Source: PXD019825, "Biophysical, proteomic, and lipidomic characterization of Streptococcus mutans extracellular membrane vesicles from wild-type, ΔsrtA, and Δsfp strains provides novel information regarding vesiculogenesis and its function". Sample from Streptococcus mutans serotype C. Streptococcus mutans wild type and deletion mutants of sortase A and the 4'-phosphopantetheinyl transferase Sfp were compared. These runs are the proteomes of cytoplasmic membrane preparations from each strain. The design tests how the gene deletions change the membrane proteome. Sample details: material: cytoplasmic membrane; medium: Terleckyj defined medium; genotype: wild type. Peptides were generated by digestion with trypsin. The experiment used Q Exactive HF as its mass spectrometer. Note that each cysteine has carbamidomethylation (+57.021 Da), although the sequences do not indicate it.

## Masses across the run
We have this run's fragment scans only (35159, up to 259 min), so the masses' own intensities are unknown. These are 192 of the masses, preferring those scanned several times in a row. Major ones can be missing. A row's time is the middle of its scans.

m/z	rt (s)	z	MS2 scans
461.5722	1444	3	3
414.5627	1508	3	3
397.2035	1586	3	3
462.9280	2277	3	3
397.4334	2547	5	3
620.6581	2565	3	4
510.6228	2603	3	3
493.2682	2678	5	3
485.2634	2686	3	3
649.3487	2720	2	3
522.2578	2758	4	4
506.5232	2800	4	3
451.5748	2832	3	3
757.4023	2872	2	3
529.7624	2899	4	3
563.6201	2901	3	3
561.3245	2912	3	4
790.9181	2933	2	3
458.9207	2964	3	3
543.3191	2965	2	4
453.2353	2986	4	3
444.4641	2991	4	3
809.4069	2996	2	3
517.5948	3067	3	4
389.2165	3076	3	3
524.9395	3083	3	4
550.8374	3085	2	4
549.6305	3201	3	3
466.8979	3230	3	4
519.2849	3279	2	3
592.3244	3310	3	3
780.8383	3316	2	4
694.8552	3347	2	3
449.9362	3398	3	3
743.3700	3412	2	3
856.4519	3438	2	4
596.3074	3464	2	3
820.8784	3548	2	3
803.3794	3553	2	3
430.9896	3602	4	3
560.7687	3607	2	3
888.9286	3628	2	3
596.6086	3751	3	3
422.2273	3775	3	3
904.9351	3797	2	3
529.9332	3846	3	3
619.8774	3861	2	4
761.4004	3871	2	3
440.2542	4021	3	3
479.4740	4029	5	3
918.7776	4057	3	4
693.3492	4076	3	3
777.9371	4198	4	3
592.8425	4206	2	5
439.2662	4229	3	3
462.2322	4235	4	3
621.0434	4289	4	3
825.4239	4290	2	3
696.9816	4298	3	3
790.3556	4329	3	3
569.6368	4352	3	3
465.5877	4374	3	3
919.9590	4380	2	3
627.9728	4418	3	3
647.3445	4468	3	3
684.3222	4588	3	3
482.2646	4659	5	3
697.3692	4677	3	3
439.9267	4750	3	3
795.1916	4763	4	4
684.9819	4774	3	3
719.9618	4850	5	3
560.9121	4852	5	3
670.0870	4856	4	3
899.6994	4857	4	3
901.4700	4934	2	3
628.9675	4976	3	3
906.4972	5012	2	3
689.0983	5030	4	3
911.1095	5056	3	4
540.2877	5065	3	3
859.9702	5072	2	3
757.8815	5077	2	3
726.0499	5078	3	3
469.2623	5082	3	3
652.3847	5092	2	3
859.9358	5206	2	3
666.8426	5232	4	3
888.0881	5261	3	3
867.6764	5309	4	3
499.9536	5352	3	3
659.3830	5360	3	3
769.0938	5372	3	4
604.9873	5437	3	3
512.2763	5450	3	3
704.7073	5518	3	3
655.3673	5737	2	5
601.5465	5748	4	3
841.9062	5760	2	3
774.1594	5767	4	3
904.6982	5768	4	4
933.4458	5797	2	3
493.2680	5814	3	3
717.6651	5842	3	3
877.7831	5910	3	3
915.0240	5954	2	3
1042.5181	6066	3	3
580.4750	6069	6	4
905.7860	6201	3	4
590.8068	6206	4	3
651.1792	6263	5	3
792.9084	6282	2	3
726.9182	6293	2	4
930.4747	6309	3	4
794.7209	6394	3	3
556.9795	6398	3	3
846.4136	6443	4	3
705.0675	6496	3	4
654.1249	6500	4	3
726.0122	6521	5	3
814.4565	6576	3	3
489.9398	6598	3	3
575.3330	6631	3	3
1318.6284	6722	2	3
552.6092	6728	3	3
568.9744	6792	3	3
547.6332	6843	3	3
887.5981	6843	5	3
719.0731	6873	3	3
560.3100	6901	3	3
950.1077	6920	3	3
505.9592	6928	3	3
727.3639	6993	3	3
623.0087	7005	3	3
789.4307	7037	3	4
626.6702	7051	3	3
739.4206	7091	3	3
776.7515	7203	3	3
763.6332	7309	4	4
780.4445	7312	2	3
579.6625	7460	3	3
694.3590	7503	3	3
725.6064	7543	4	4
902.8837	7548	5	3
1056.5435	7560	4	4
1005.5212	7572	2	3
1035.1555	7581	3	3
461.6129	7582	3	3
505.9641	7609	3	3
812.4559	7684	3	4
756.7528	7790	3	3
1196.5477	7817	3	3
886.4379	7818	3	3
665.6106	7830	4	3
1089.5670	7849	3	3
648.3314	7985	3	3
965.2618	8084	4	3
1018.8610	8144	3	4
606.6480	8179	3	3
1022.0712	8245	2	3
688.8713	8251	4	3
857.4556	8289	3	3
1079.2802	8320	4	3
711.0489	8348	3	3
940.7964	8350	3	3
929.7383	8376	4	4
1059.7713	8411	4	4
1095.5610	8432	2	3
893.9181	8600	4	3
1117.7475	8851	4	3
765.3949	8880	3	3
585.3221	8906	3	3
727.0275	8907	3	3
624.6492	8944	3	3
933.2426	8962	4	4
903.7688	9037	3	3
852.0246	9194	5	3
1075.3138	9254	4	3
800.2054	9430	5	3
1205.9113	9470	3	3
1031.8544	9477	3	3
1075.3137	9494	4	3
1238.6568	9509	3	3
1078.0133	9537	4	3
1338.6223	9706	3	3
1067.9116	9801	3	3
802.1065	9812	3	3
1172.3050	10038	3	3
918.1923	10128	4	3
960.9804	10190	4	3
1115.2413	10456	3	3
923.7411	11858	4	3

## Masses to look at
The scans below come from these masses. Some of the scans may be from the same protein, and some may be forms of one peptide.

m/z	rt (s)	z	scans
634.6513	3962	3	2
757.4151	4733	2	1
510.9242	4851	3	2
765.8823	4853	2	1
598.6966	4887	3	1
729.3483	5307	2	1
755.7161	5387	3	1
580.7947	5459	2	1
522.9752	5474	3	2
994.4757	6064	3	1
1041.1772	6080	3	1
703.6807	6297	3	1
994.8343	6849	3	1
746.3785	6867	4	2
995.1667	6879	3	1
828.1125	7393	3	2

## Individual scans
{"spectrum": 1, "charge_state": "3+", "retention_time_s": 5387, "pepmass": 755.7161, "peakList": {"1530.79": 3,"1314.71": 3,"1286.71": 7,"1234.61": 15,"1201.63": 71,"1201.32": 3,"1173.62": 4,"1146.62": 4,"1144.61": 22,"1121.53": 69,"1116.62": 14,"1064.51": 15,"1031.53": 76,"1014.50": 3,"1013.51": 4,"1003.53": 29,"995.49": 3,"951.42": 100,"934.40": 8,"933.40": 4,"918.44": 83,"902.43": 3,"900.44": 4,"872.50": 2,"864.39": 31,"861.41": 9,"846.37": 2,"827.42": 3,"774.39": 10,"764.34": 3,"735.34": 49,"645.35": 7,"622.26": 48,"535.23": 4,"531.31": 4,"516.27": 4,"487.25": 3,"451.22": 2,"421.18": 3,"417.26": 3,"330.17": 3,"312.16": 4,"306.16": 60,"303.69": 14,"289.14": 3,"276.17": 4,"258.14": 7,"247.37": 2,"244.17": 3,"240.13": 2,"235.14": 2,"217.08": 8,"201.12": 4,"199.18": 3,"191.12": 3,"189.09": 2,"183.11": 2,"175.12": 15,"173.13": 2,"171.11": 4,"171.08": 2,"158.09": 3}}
Marked peaks:
175.12 y1+
306.16 y2+
421.18 y3+
535.23 y4+
622.26 y5+
735.34 y6+
864.39 y7+
951.42 y8+
1064.51 y9+
1121.53 y10+
1234.61 y11+
417.26 b3+
531.31 b4+
645.35 b5+
774.39 b6+
861.41 b7+
918.44 b8+
1031.53 b9+
516.27 b9++
1144.61 b10+
1201.63 b11+
1314.71 b12+
1530.79 b14+
158.09 y1-NH3+
289.14 y2-NH3+
846.37 y7-H2O+
933.40 y8-H2O+
934.40 y8-NH3+
900.44 b8-H2O+
1013.51 b9-H2O+
1014.50 b9-NH3+
1003.53 a9+
1286.71 a12+
171.11 int. GL
173.13 int. IS-CO
183.11 int. IS-H2O
189.09 int. ES-CO
201.12 int. IS
217.08 int. ES
240.13 int. SGL-H2O
258.14 int. SGL
312.16 int. ISE-H2O
330.17 int. ISE
ID: RIFNNESGLLGISELSNDMR (confidence 99%)
Source protein: Acetate kinase (ackA, Q8DS57)

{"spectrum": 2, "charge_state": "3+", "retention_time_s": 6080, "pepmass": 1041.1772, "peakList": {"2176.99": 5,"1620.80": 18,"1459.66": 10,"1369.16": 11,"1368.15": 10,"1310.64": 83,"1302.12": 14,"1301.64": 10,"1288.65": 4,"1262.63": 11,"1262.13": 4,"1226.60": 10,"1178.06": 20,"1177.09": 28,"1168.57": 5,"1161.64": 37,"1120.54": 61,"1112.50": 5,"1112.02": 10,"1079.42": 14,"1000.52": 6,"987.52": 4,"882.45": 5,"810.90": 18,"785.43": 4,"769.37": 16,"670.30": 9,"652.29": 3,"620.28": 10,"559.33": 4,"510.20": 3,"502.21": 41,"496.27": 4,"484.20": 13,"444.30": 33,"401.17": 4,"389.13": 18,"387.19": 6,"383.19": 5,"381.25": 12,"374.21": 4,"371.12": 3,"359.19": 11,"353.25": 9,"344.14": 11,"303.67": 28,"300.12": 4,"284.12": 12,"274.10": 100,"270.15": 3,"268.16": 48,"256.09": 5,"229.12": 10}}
Marked peaks:
444.30 y3+
559.33 y4+
785.43 y6+
1161.64 y9+
1620.80 y13+
810.90 y13++
1120.54 y18++
1177.09 y19++
1226.60 y20++
1262.13 y21++
1310.64 y22++
1368.15 y23++
274.10 b3+
387.19 b4+
502.21 b5+
670.30 b7+
769.37 b8+
882.45 b9+
1112.02 y18-NH3++
1168.57 y19-NH3++
1301.64 y22-H2O++
1302.12 y22-NH3++
256.09 b3-H2O+
484.20 b5-H2O+
652.29 b7-H2O+
359.19 a4+
229.12 int. DL
268.16 int. PAV
284.12 int. DPA
344.14 int. DLD
374.21 int. IPY
381.25 int. PAVI
383.19 int. DPAV
401.17 int. GDLD
620.28 int. PYLMD
ID: TGDLDPAVIPYLMDNTEDFKTPEDIRR (confidence 90%)
Source protein: Acetate kinase (ackA, Q8DS57)

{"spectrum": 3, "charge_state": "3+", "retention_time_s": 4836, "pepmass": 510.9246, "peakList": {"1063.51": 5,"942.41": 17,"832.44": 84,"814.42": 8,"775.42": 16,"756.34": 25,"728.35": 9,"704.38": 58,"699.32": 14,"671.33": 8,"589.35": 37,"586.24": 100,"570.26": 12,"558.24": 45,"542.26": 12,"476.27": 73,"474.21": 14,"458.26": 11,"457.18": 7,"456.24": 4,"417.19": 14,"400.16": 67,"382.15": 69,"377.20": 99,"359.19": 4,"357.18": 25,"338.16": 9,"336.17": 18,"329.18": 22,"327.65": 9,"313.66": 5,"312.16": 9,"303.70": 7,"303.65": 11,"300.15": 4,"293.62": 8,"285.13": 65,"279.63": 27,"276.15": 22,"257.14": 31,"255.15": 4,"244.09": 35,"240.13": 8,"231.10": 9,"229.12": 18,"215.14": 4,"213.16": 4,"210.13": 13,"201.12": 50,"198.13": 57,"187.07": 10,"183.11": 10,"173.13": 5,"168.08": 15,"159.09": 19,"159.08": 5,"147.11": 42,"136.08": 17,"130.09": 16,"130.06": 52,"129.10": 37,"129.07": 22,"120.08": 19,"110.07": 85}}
Marked peaks:
147.11 y1+
276.15 y2+
377.20 y3+
476.27 y4+
589.35 y5+
704.38 y6+
775.42 y7+
832.44 y8+
285.13 b2+
400.16 b3+
586.24 b4+
293.62 b4++
699.32 b5+
756.34 b6+
942.41 b8+
129.10 y1-H2O+
130.09 y1-NH3+
359.19 y3-H2O+
458.26 y4-H2O+
814.42 y8-H2O+
382.15 b3-H2O+
257.14 a2+
558.24 a4+
671.33 a5+
728.35 a6+
129.07 int. GA
159.08 int. AD-CO
173.13 int. VT-CO
183.11 int. VT-H2O
187.07 int. AD
201.12 int. VT
213.16 int. IV
229.12 int. DI
231.10 int. TE
244.09 int. GAD
300.15 int. ADI
357.18 int. LGAD
110.07 immonium H
120.08 immonium F
159.09 immonium W
ID: HFDWLGADIVTEK (confidence 99%)
Source protein: Acetate kinase (ackA, Q8DS57)

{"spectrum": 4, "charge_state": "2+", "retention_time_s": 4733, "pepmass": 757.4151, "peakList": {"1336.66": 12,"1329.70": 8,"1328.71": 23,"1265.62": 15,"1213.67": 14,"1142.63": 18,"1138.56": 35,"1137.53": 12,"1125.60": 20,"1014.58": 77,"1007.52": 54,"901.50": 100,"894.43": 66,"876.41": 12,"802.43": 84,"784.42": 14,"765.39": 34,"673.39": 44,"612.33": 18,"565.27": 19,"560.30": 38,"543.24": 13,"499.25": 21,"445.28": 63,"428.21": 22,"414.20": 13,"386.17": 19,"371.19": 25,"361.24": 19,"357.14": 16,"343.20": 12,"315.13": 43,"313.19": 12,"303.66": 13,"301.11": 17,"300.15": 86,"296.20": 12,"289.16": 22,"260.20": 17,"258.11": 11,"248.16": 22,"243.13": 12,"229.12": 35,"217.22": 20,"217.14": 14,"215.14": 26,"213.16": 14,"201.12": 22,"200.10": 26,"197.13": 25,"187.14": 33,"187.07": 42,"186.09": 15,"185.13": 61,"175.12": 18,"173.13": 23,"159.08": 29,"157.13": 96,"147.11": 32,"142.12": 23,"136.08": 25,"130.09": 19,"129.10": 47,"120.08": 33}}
Marked peaks: no assignments
ID: unidentified
Seems to contain ions of: ALDAQLVEIDGQLK [z=2] - y1+ 147.11, b2+ 185.13, y2+ 260.20, b3+ 300.15, y4+ 445.28, b5+ 499.25, y5+ 560.30, b6+ 612.33, y6+ 673.39, y7+ 802.43, y8+ 901.50, y9+ 1014.58, y11+ 1213.67, y12+ 1328.71

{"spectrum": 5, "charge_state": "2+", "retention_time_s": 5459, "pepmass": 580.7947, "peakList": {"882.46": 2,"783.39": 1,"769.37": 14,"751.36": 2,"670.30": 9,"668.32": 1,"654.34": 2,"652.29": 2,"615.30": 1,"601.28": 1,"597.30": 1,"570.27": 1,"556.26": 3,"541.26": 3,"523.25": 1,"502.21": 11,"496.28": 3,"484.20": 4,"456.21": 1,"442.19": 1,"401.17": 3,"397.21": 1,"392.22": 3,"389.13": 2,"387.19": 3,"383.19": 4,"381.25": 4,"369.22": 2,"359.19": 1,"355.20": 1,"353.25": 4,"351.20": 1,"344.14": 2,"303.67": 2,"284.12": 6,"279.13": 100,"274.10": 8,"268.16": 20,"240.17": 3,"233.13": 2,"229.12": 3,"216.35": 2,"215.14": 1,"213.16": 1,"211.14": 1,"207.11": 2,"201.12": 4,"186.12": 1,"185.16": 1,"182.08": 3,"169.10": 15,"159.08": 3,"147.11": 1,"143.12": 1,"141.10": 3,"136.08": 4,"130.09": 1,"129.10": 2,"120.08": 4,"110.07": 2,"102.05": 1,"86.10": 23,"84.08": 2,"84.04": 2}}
Compared with scan 2, this peptide measures about 1960.93 Da lighter. Recurring here: that scan's b3+, b4+, b5+, b7+, b8+ and b9+.
Marked peaks:
182.08 y1+
279.13 y2+
392.22 y3+
159.08 b2+
274.10 b3+
387.19 b4+
502.21 b5+
670.30 b7+
769.37 b8+
882.46 b9+
484.20 b5-H2O+
652.29 b7-H2O+
751.36 b8-H2O+
359.19 a4+
141.10 int. PA-CO
169.10 int. PA
185.16 int. VI-CO
201.12 int. DL-CO
211.14 int. IP
213.16 int. VI
229.12 int. DL
268.16 int. PAV
284.12 int. DPA
344.14 int. DLD
381.25 int. PAVI
383.19 int. DPAV
397.21 int. LDPA
401.17 int. GDLD
86.10 immonium L/I
136.08 immonium Y
ID: TGDLDPAVIPY (confidence 99%)
Source protein: Acetate kinase (ackA, Q8DS57)

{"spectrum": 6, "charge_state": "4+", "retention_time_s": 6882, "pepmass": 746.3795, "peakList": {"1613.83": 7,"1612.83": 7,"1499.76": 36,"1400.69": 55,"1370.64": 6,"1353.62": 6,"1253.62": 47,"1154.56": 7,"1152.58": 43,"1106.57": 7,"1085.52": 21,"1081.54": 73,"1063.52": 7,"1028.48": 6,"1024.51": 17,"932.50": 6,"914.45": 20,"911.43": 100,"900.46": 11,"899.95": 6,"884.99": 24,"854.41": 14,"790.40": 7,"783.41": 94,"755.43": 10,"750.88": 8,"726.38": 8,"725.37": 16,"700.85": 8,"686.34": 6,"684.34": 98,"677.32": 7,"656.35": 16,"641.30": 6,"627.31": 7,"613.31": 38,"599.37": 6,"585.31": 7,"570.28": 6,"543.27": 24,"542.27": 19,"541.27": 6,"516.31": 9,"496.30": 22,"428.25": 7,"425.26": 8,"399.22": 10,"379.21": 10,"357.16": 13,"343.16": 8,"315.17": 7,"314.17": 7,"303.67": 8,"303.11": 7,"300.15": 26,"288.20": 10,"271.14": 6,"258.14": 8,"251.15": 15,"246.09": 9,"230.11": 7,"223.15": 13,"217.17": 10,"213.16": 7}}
Marked peaks:
288.20 y2+
425.26 y3+
496.30 y4+
725.37 y6+
854.41 y7+
911.43 y8+
1024.51 y9+
1081.54 y10+
541.27 y10++
1152.58 y11+
1253.62 y12+
627.31 y12++
1400.69 y13+
700.85 y13++
1499.76 y14+
1612.83 y15+
251.15 b2+
379.21 b4+
542.27 b5+
613.31 b6+
684.34 b7+
783.41 b8+
914.45 b9+
1085.52 b11+
543.27 b11++
1370.64 b14+
1063.52 y10-H2O+
641.30 b13-H2O++
1353.62 b14-NH3+
223.15 a2+
585.31 a6+
656.35 a7+
213.16 int. IV
230.11 int. TAG
246.09 int. MN
271.14 int. NGV
300.15 int. DAI
303.11 int. MNG
343.16 int. GVDA
399.22 int. VDAI
1613.83 y15+ isotope
ID: HIGAYAAVMNGVDAIVFTAGIGENDAHIR (confidence 99%)
Source protein: Acetate kinase (ackA, Q8DS57)

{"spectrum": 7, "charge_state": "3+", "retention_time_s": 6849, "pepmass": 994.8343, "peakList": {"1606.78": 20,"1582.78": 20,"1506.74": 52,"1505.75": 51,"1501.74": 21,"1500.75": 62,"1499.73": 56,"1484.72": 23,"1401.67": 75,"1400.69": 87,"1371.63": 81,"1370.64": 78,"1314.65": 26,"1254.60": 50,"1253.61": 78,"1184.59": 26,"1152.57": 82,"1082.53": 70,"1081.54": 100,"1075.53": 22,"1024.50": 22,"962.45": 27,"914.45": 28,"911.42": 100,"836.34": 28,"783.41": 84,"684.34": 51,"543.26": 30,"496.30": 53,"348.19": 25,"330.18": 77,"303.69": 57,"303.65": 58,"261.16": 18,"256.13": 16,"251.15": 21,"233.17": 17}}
The same neutral mass as scan 6, in a different charge state. Recurring here: scan 6's y4+, y8+, y9+, y10+, y11+, y12+, y13+ and y14+.
Marked peaks:
496.30 y4+
911.42 y8+
1024.50 y9+
1081.54 y10+
1152.57 y11+
1253.61 y12+
1400.69 y13+
1499.73 y14+
251.15 b2+
684.34 b7+
783.41 b8+
914.45 b9+
543.26 b11++
1184.59 b12+
1370.64 b14+
1582.78 b16+
ID: HIGAYAAVMNGVDAIVFTAGIGENDAHIR (confidence 99%)
Source protein: Acetate kinase (ackA, Q8DS57)

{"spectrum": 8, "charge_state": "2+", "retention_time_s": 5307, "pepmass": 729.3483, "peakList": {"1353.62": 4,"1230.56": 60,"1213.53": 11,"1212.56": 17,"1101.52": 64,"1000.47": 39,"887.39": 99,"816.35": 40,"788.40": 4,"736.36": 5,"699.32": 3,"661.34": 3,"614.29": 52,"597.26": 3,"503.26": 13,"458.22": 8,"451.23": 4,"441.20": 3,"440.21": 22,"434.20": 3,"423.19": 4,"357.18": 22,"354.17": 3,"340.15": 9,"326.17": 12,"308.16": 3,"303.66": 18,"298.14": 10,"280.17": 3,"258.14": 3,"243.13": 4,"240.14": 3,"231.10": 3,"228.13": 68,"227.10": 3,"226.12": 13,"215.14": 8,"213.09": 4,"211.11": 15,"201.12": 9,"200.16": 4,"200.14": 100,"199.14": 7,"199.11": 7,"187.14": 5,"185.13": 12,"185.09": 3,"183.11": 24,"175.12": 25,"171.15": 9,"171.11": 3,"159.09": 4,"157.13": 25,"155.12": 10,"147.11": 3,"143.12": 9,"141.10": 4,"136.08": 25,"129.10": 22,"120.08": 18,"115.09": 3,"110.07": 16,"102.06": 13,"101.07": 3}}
Marked peaks:
175.12 y1+
451.23 y3+
614.29 y4+
816.35 y6+
887.39 y7+
1000.47 y8+
1101.52 y9+
1230.56 y10+
228.13 b2+
357.18 b3+
458.22 b4+
434.20 y3-NH3+
597.26 y4-NH3+
1212.56 y10-H2O+
1213.53 y10-NH3+
211.11 b2-NH3+
340.15 b3-NH3+
440.21 b4-H2O+
200.14 a2+
157.13 int. IA-CO
185.13 int. IA
187.14 int. TI-CO
213.09 int. ET-H2O
215.14 int. TI
231.10 int. ET
243.13 int. LE
102.06 immonium E
120.08 immonium F
136.08 immonium Y
ID: NLETIASDYFER (confidence 99%)
Source protein: NUDIX hydrolase (IGS65_001565, A0AAX1K3U9)

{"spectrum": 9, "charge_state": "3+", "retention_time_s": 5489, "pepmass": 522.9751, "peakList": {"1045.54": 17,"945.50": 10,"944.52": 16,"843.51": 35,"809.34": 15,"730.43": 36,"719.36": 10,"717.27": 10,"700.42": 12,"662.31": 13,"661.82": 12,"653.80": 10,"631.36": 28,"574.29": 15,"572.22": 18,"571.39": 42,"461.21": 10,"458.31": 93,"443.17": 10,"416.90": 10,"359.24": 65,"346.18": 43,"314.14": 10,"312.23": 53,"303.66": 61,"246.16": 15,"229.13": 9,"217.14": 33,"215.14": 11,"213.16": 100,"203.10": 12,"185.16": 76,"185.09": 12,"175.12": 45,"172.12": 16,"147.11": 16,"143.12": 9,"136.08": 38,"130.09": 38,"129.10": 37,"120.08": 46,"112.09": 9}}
Marked peaks:
175.12 y1+
246.16 y2+
359.24 y3+
458.31 y4+
571.39 y5+
213.16 b2+
312.23 b3+
229.13 y2-NH3+
185.16 a2+
314.14 int. PTD
572.22 int. PTDEE
112.09 immonium R-NH3
ID: VLVIPTDEELVIAR (confidence 99%)
Source protein: Acetate kinase (ackA, Q8DS57)

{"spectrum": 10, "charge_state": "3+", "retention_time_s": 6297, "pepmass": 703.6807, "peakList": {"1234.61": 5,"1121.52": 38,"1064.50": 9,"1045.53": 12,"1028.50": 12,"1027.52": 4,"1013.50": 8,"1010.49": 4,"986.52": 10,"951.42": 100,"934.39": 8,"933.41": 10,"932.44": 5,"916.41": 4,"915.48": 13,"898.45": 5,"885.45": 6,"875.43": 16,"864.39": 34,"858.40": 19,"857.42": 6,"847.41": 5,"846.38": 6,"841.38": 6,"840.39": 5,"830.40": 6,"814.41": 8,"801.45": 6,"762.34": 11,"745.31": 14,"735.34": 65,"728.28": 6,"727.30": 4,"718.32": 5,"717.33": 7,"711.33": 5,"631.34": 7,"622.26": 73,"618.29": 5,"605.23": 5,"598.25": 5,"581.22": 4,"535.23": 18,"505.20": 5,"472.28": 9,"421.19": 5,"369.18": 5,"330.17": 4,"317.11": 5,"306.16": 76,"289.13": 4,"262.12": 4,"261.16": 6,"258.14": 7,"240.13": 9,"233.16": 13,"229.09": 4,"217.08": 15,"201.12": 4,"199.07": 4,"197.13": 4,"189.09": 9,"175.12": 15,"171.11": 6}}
Against scan 1, this peptide measures about 156.11 Da lighter. Shared peaks include scan 1's y4+, y5+, y6+, y7+, y8+, y9+, y10+ and y11+. Shifted by that mass: scan 1's b3+ to 261.16 (b2+ here), b6+ to 618.29 (b5+ here), b8+ to 762.34 (b7+ here), b9+ to 875.43 (b8+ here), b11+ to 1045.53 (b10+ here).
Marked peaks:
175.12 y1+
306.16 y2+
421.19 y3+
535.23 y4+
622.26 y5+
735.34 y6+
864.39 y7+
951.42 y8+
1064.50 y9+
1121.52 y10+
1234.61 y11+
261.16 b2+
618.29 b5+
762.34 b7+
875.43 b8+
1045.53 b10+
289.13 y2-NH3+
605.23 y5-NH3+
718.32 y6-NH3+
846.38 y7-H2O+
933.41 y8-H2O+
934.39 y8-NH3+
745.31 b7-NH3+
857.42 b8-H2O+
858.40 b8-NH3+
1027.52 b10-H2O+
1028.50 b10-NH3+
233.16 a2+
171.11 int. GL
189.09 int. ES-CO
199.07 int. ES-H2O
201.12 int. IS
217.08 int. ES
229.09 int. NN
240.13 int. SGL-H2O
258.14 int. SGL
262.12 int. FN
317.11 int. SND
330.17 int. ISE
505.20 int. FNNE
ID: IFNNESGLLGISELSNDMR (confidence 99%)
Source protein: Acetate kinase (ackA, Q8DS57)

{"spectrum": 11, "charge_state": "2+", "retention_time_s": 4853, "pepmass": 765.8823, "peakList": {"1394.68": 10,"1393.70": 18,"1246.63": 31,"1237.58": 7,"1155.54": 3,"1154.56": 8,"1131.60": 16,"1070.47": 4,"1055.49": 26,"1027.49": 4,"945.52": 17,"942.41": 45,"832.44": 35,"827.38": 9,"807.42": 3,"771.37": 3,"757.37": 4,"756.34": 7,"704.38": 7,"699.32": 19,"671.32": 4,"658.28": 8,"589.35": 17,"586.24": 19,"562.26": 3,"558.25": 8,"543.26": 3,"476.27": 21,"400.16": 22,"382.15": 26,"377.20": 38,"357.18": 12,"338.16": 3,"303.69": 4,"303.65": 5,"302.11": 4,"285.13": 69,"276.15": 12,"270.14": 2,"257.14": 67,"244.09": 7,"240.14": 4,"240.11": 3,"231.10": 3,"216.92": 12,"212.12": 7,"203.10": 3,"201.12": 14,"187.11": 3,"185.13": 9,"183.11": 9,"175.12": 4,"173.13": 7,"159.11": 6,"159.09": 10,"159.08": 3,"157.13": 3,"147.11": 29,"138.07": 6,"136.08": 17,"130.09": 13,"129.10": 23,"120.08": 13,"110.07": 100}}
Same neutral mass as scan 3, at another charge and at about the same time. Shared peaks include scan 3's b8+, y1+, y2+, y3+, y4+, y5+, y6+ and y8+.
Marked peaks:
147.11 y1+
276.15 y2+
377.20 y3+
476.27 y4+
589.35 y5+
704.38 y6+
832.44 y8+
945.52 y9+
1131.60 y10+
1246.63 y11+
1393.70 y12+
285.13 b2+
400.16 b3+
586.24 b4+
699.32 b5+
756.34 b6+
827.38 b7+
942.41 b8+
1055.49 b9+
1154.56 b10+
129.10 y1-H2O+
130.09 y1-NH3+
382.15 b3-H2O+
257.14 a2+
558.25 a4+
671.32 a5+
1027.49 a9+
757.37 prec-NH3++
173.13 int. VT-CO
183.11 int. VT-H2O
201.12 int. VT
203.10 int. TE-CO
231.10 int. TE
244.09 int. GAD
302.11 int. DW
357.18 int. LGAD
562.26 int. FDWL
110.07 immonium H
120.08 immonium F
159.09 immonium W
ID: HFDWLGADIVTEK (confidence 99%)
Source protein: Acetate kinase (ackA, Q8DS57)

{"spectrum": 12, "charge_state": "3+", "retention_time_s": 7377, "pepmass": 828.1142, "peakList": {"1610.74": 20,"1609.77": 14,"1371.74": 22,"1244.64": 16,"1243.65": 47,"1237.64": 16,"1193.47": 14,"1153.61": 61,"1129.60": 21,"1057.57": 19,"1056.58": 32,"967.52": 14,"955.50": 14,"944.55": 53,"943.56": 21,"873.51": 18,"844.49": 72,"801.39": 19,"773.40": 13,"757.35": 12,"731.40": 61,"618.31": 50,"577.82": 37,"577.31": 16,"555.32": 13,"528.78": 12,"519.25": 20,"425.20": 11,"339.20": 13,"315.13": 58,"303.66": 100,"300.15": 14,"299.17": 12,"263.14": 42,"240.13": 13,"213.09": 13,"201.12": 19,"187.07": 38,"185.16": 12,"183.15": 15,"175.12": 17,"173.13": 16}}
Marked peaks: no assignments
ID: no peptide assigned

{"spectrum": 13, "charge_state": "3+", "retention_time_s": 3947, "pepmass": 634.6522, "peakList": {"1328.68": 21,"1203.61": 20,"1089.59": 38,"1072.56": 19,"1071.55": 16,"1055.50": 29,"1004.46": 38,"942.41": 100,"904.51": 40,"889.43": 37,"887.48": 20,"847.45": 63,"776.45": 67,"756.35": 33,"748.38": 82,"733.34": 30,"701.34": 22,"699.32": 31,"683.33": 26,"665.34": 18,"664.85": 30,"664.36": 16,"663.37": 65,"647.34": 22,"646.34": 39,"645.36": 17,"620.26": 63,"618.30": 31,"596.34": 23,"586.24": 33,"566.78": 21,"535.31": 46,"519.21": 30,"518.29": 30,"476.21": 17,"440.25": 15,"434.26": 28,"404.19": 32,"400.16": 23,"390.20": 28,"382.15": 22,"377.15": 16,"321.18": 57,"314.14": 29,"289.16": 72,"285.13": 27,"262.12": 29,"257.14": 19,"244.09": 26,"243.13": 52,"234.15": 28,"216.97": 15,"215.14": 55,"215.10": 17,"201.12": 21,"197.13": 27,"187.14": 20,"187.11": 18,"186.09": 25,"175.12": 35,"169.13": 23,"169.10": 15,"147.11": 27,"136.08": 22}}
Against scan 3, this peptide measures about 371.18 Da heavier. Recurring here: that scan's b2+, b3+, b4+, b5+, b6+, b8+ and y1+. Shifted by that mass: that scan's y2+ to 647.34 (y5+ here), y3+ to 748.38 (y6+ here), y4+ to 847.45 (y7+ here), y8+ to 1203.61 (y11+ here).
Marked peaks:
147.11 y1+
390.20 y3+
518.29 y4+
647.34 y5+
748.38 y6+
847.45 y7+
1203.61 y11+
285.13 b2+
400.16 b3+
586.24 b4+
699.32 b5+
756.35 b6+
942.41 b8+
1055.50 b9+
382.15 b3-H2O+
257.14 a2+
244.09 int. GAD
ID: HFDWLGADIVTEKNEK (confidence 99%)
Source protein: Acetate kinase (ackA, Q8DS57)
Further peaks fit a co-eluting peptide: LEAQSATLGQQIQTLSSK [z=3] - y2+ 234.15, b2+ 243.13, y3+ 321.18, y4+ 434.26, y5+ 535.31, y6+ 663.37, y7+ 776.45, y8+ 904.51, y10+ 1089.59

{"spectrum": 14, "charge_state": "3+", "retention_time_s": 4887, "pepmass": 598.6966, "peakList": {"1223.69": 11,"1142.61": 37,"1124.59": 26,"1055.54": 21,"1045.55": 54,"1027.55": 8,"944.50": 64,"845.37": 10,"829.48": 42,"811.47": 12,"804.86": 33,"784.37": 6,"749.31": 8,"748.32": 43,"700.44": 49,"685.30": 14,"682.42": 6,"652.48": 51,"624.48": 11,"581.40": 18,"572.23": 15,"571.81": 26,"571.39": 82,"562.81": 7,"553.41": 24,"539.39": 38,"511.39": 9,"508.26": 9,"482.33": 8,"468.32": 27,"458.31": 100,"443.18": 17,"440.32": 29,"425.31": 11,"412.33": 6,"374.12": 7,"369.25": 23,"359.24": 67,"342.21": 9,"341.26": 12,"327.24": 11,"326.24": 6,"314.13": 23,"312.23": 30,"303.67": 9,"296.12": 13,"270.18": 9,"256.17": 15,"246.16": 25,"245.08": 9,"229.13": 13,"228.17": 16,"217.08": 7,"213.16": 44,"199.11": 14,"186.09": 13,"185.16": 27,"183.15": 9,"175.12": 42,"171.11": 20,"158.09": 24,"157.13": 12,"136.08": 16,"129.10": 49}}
Compared with scan 9, the neutral mass is about 227.16 Da heavier. Shared peaks include that scan's y1+, y2+, y3+, y4+ and y5+. Shifted by that mass: that scan's b2+ to 440.32 (b4+ here), b3+ to 539.39 (b5+ here).
Marked peaks:
175.12 y1+
246.16 y2+
359.24 y3+
458.31 y4+
571.39 y5+
700.44 y6+
829.48 y7+
944.50 y8+
1045.55 y9+
1142.61 y10+
571.81 y10++
228.17 b2+
327.24 b3+
440.32 b4+
539.39 b5+
652.48 b6+
1223.69 b11+
158.09 y1-NH3+
229.13 y2-NH3+
342.21 y3-NH3+
682.42 y6-H2O+
811.47 y7-H2O+
1124.59 y10-H2O+
562.81 y10-H2O++
412.33 a4+
511.39 a5+
624.48 a6+
171.11 int. PT-CO
185.16 int. VL-CO
199.11 int. PT
213.16 int. VL
217.08 int. TD
245.08 int. DE
296.12 int. PTD-H2O
312.23 int. VLV
314.13 int. PTD
326.24 int. LVI
341.26 int. KVL
374.12 int. DEE
425.31 int. VLVI
443.18 int. PTDE
685.30 int. PTDEEL
ID: VKVLVIPTDEELVIAR (confidence 99%)
Source protein: Acetate kinase (ackA, Q8DS57)

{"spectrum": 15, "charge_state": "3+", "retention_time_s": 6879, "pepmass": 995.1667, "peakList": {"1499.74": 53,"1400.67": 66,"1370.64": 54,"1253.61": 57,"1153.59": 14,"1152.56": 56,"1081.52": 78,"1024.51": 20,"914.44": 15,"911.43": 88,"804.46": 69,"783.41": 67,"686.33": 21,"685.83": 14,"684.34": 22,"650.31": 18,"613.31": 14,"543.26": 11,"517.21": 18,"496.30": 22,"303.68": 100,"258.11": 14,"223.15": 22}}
Marked peaks:
496.30 y4+
911.43 y8+
1024.51 y9+
1081.52 y10+
1152.56 y11+
1253.61 y12+
1400.67 y13+
1499.74 y14+
613.31 b6+
684.34 b7+
783.41 b8+
914.44 b9+
543.26 b11++
650.31 b13++
1370.64 b14+
685.83 b14++
223.15 a2+
686.33 b14++ isotope
ID: HIGAYAAVMNGVDAIVFTAGIGENDAHIR isolated at M+1 (confidence 99%)
Source protein: Acetate kinase (ackA, Q8DS57)

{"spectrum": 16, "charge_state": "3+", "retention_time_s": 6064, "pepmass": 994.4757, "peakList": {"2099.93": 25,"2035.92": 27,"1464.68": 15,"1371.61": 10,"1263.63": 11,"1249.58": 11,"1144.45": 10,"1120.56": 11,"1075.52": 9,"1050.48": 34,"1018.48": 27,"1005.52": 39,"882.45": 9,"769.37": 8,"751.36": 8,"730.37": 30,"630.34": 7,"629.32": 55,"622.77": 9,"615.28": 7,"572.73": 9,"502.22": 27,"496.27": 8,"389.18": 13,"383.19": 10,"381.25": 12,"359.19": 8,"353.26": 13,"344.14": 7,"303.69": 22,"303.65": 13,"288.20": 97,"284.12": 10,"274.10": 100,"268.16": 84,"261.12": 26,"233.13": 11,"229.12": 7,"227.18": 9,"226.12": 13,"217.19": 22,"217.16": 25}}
Relative to scan 2, this peptide measures about 140.10 Da lighter. The peaks in common include that scan's b3+, b5+, b8+ and b9+. Shifted by that mass, divided by the ion's charge: that scan's y18++ to 1050.48 (y17++ here).
Marked peaks:
288.20 y2+
629.32 y5+
730.37 y6+
1005.52 y8+
1120.56 y9+
1464.68 y12+
2099.93 y17+
1050.48 y17++
274.10 b3+
502.22 b5+
769.37 b8+
882.45 b9+
1018.48 y17-CH4SO++
751.36 b8-H2O+
229.12 int. DL
233.13 int. PY-CO
261.12 int. PY
268.16 int. PAV
284.12 int. DPA
344.14 int. DLD
381.25 int. PAVI
383.19 int. DPAV
ID: TGDLDPAVIPYLM[Oxidation]DNTEDFKTPEDIR (confidence 90%)
Source protein: Acetate kinase (ackA, Q8DS57)

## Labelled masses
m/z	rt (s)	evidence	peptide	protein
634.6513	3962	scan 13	HFDWLGADIVTEKNEK	ackA
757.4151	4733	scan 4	unassigned	-
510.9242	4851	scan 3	HFDWLGADIVTEK	ackA
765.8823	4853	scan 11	HFDWLGADIVTEK	ackA
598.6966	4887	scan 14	VKVLVIPTDEELVIAR	ackA
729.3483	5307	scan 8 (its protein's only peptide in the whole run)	NLETIASDYFER	NUDIX hydrolase (A0AAX1K3U9) (rests on one peptide)
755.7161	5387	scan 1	RIFNNESGLLGISELSNDMR	ackA
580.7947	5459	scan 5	TGDLDPAVIPY	ackA
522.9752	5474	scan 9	VLVIPTDEELVIAR	ackA
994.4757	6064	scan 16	TGDLDPAVIPYLM[Oxidation]DNTEDFKTPEDIR	ackA
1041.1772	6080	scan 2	TGDLDPAVIPYLMDNTEDFKTPEDIRR	ackA
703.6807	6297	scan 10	IFNNESGLLGISELSNDMR	ackA
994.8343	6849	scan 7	HIGAYAAVMNGVDAIVFTAGIGENDAHIR	ackA
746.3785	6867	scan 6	HIGAYAAVMNGVDAIVFTAGIGENDAHIR	ackA
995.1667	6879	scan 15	HIGAYAAVMNGVDAIVFTAGIGENDAHIR isolated at M+1	ackA
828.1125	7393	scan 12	unassigned	-

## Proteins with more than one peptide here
- Scans 1, 2, 3, 5, 6, 7, 9, 10, 11, 13, 14, 15 and 16: 10 peptides of Acetate kinase (ackA, Q8DS57). These scans cover residues 241-286, 313-341, 347-362 and 376-391 of its 399 residues.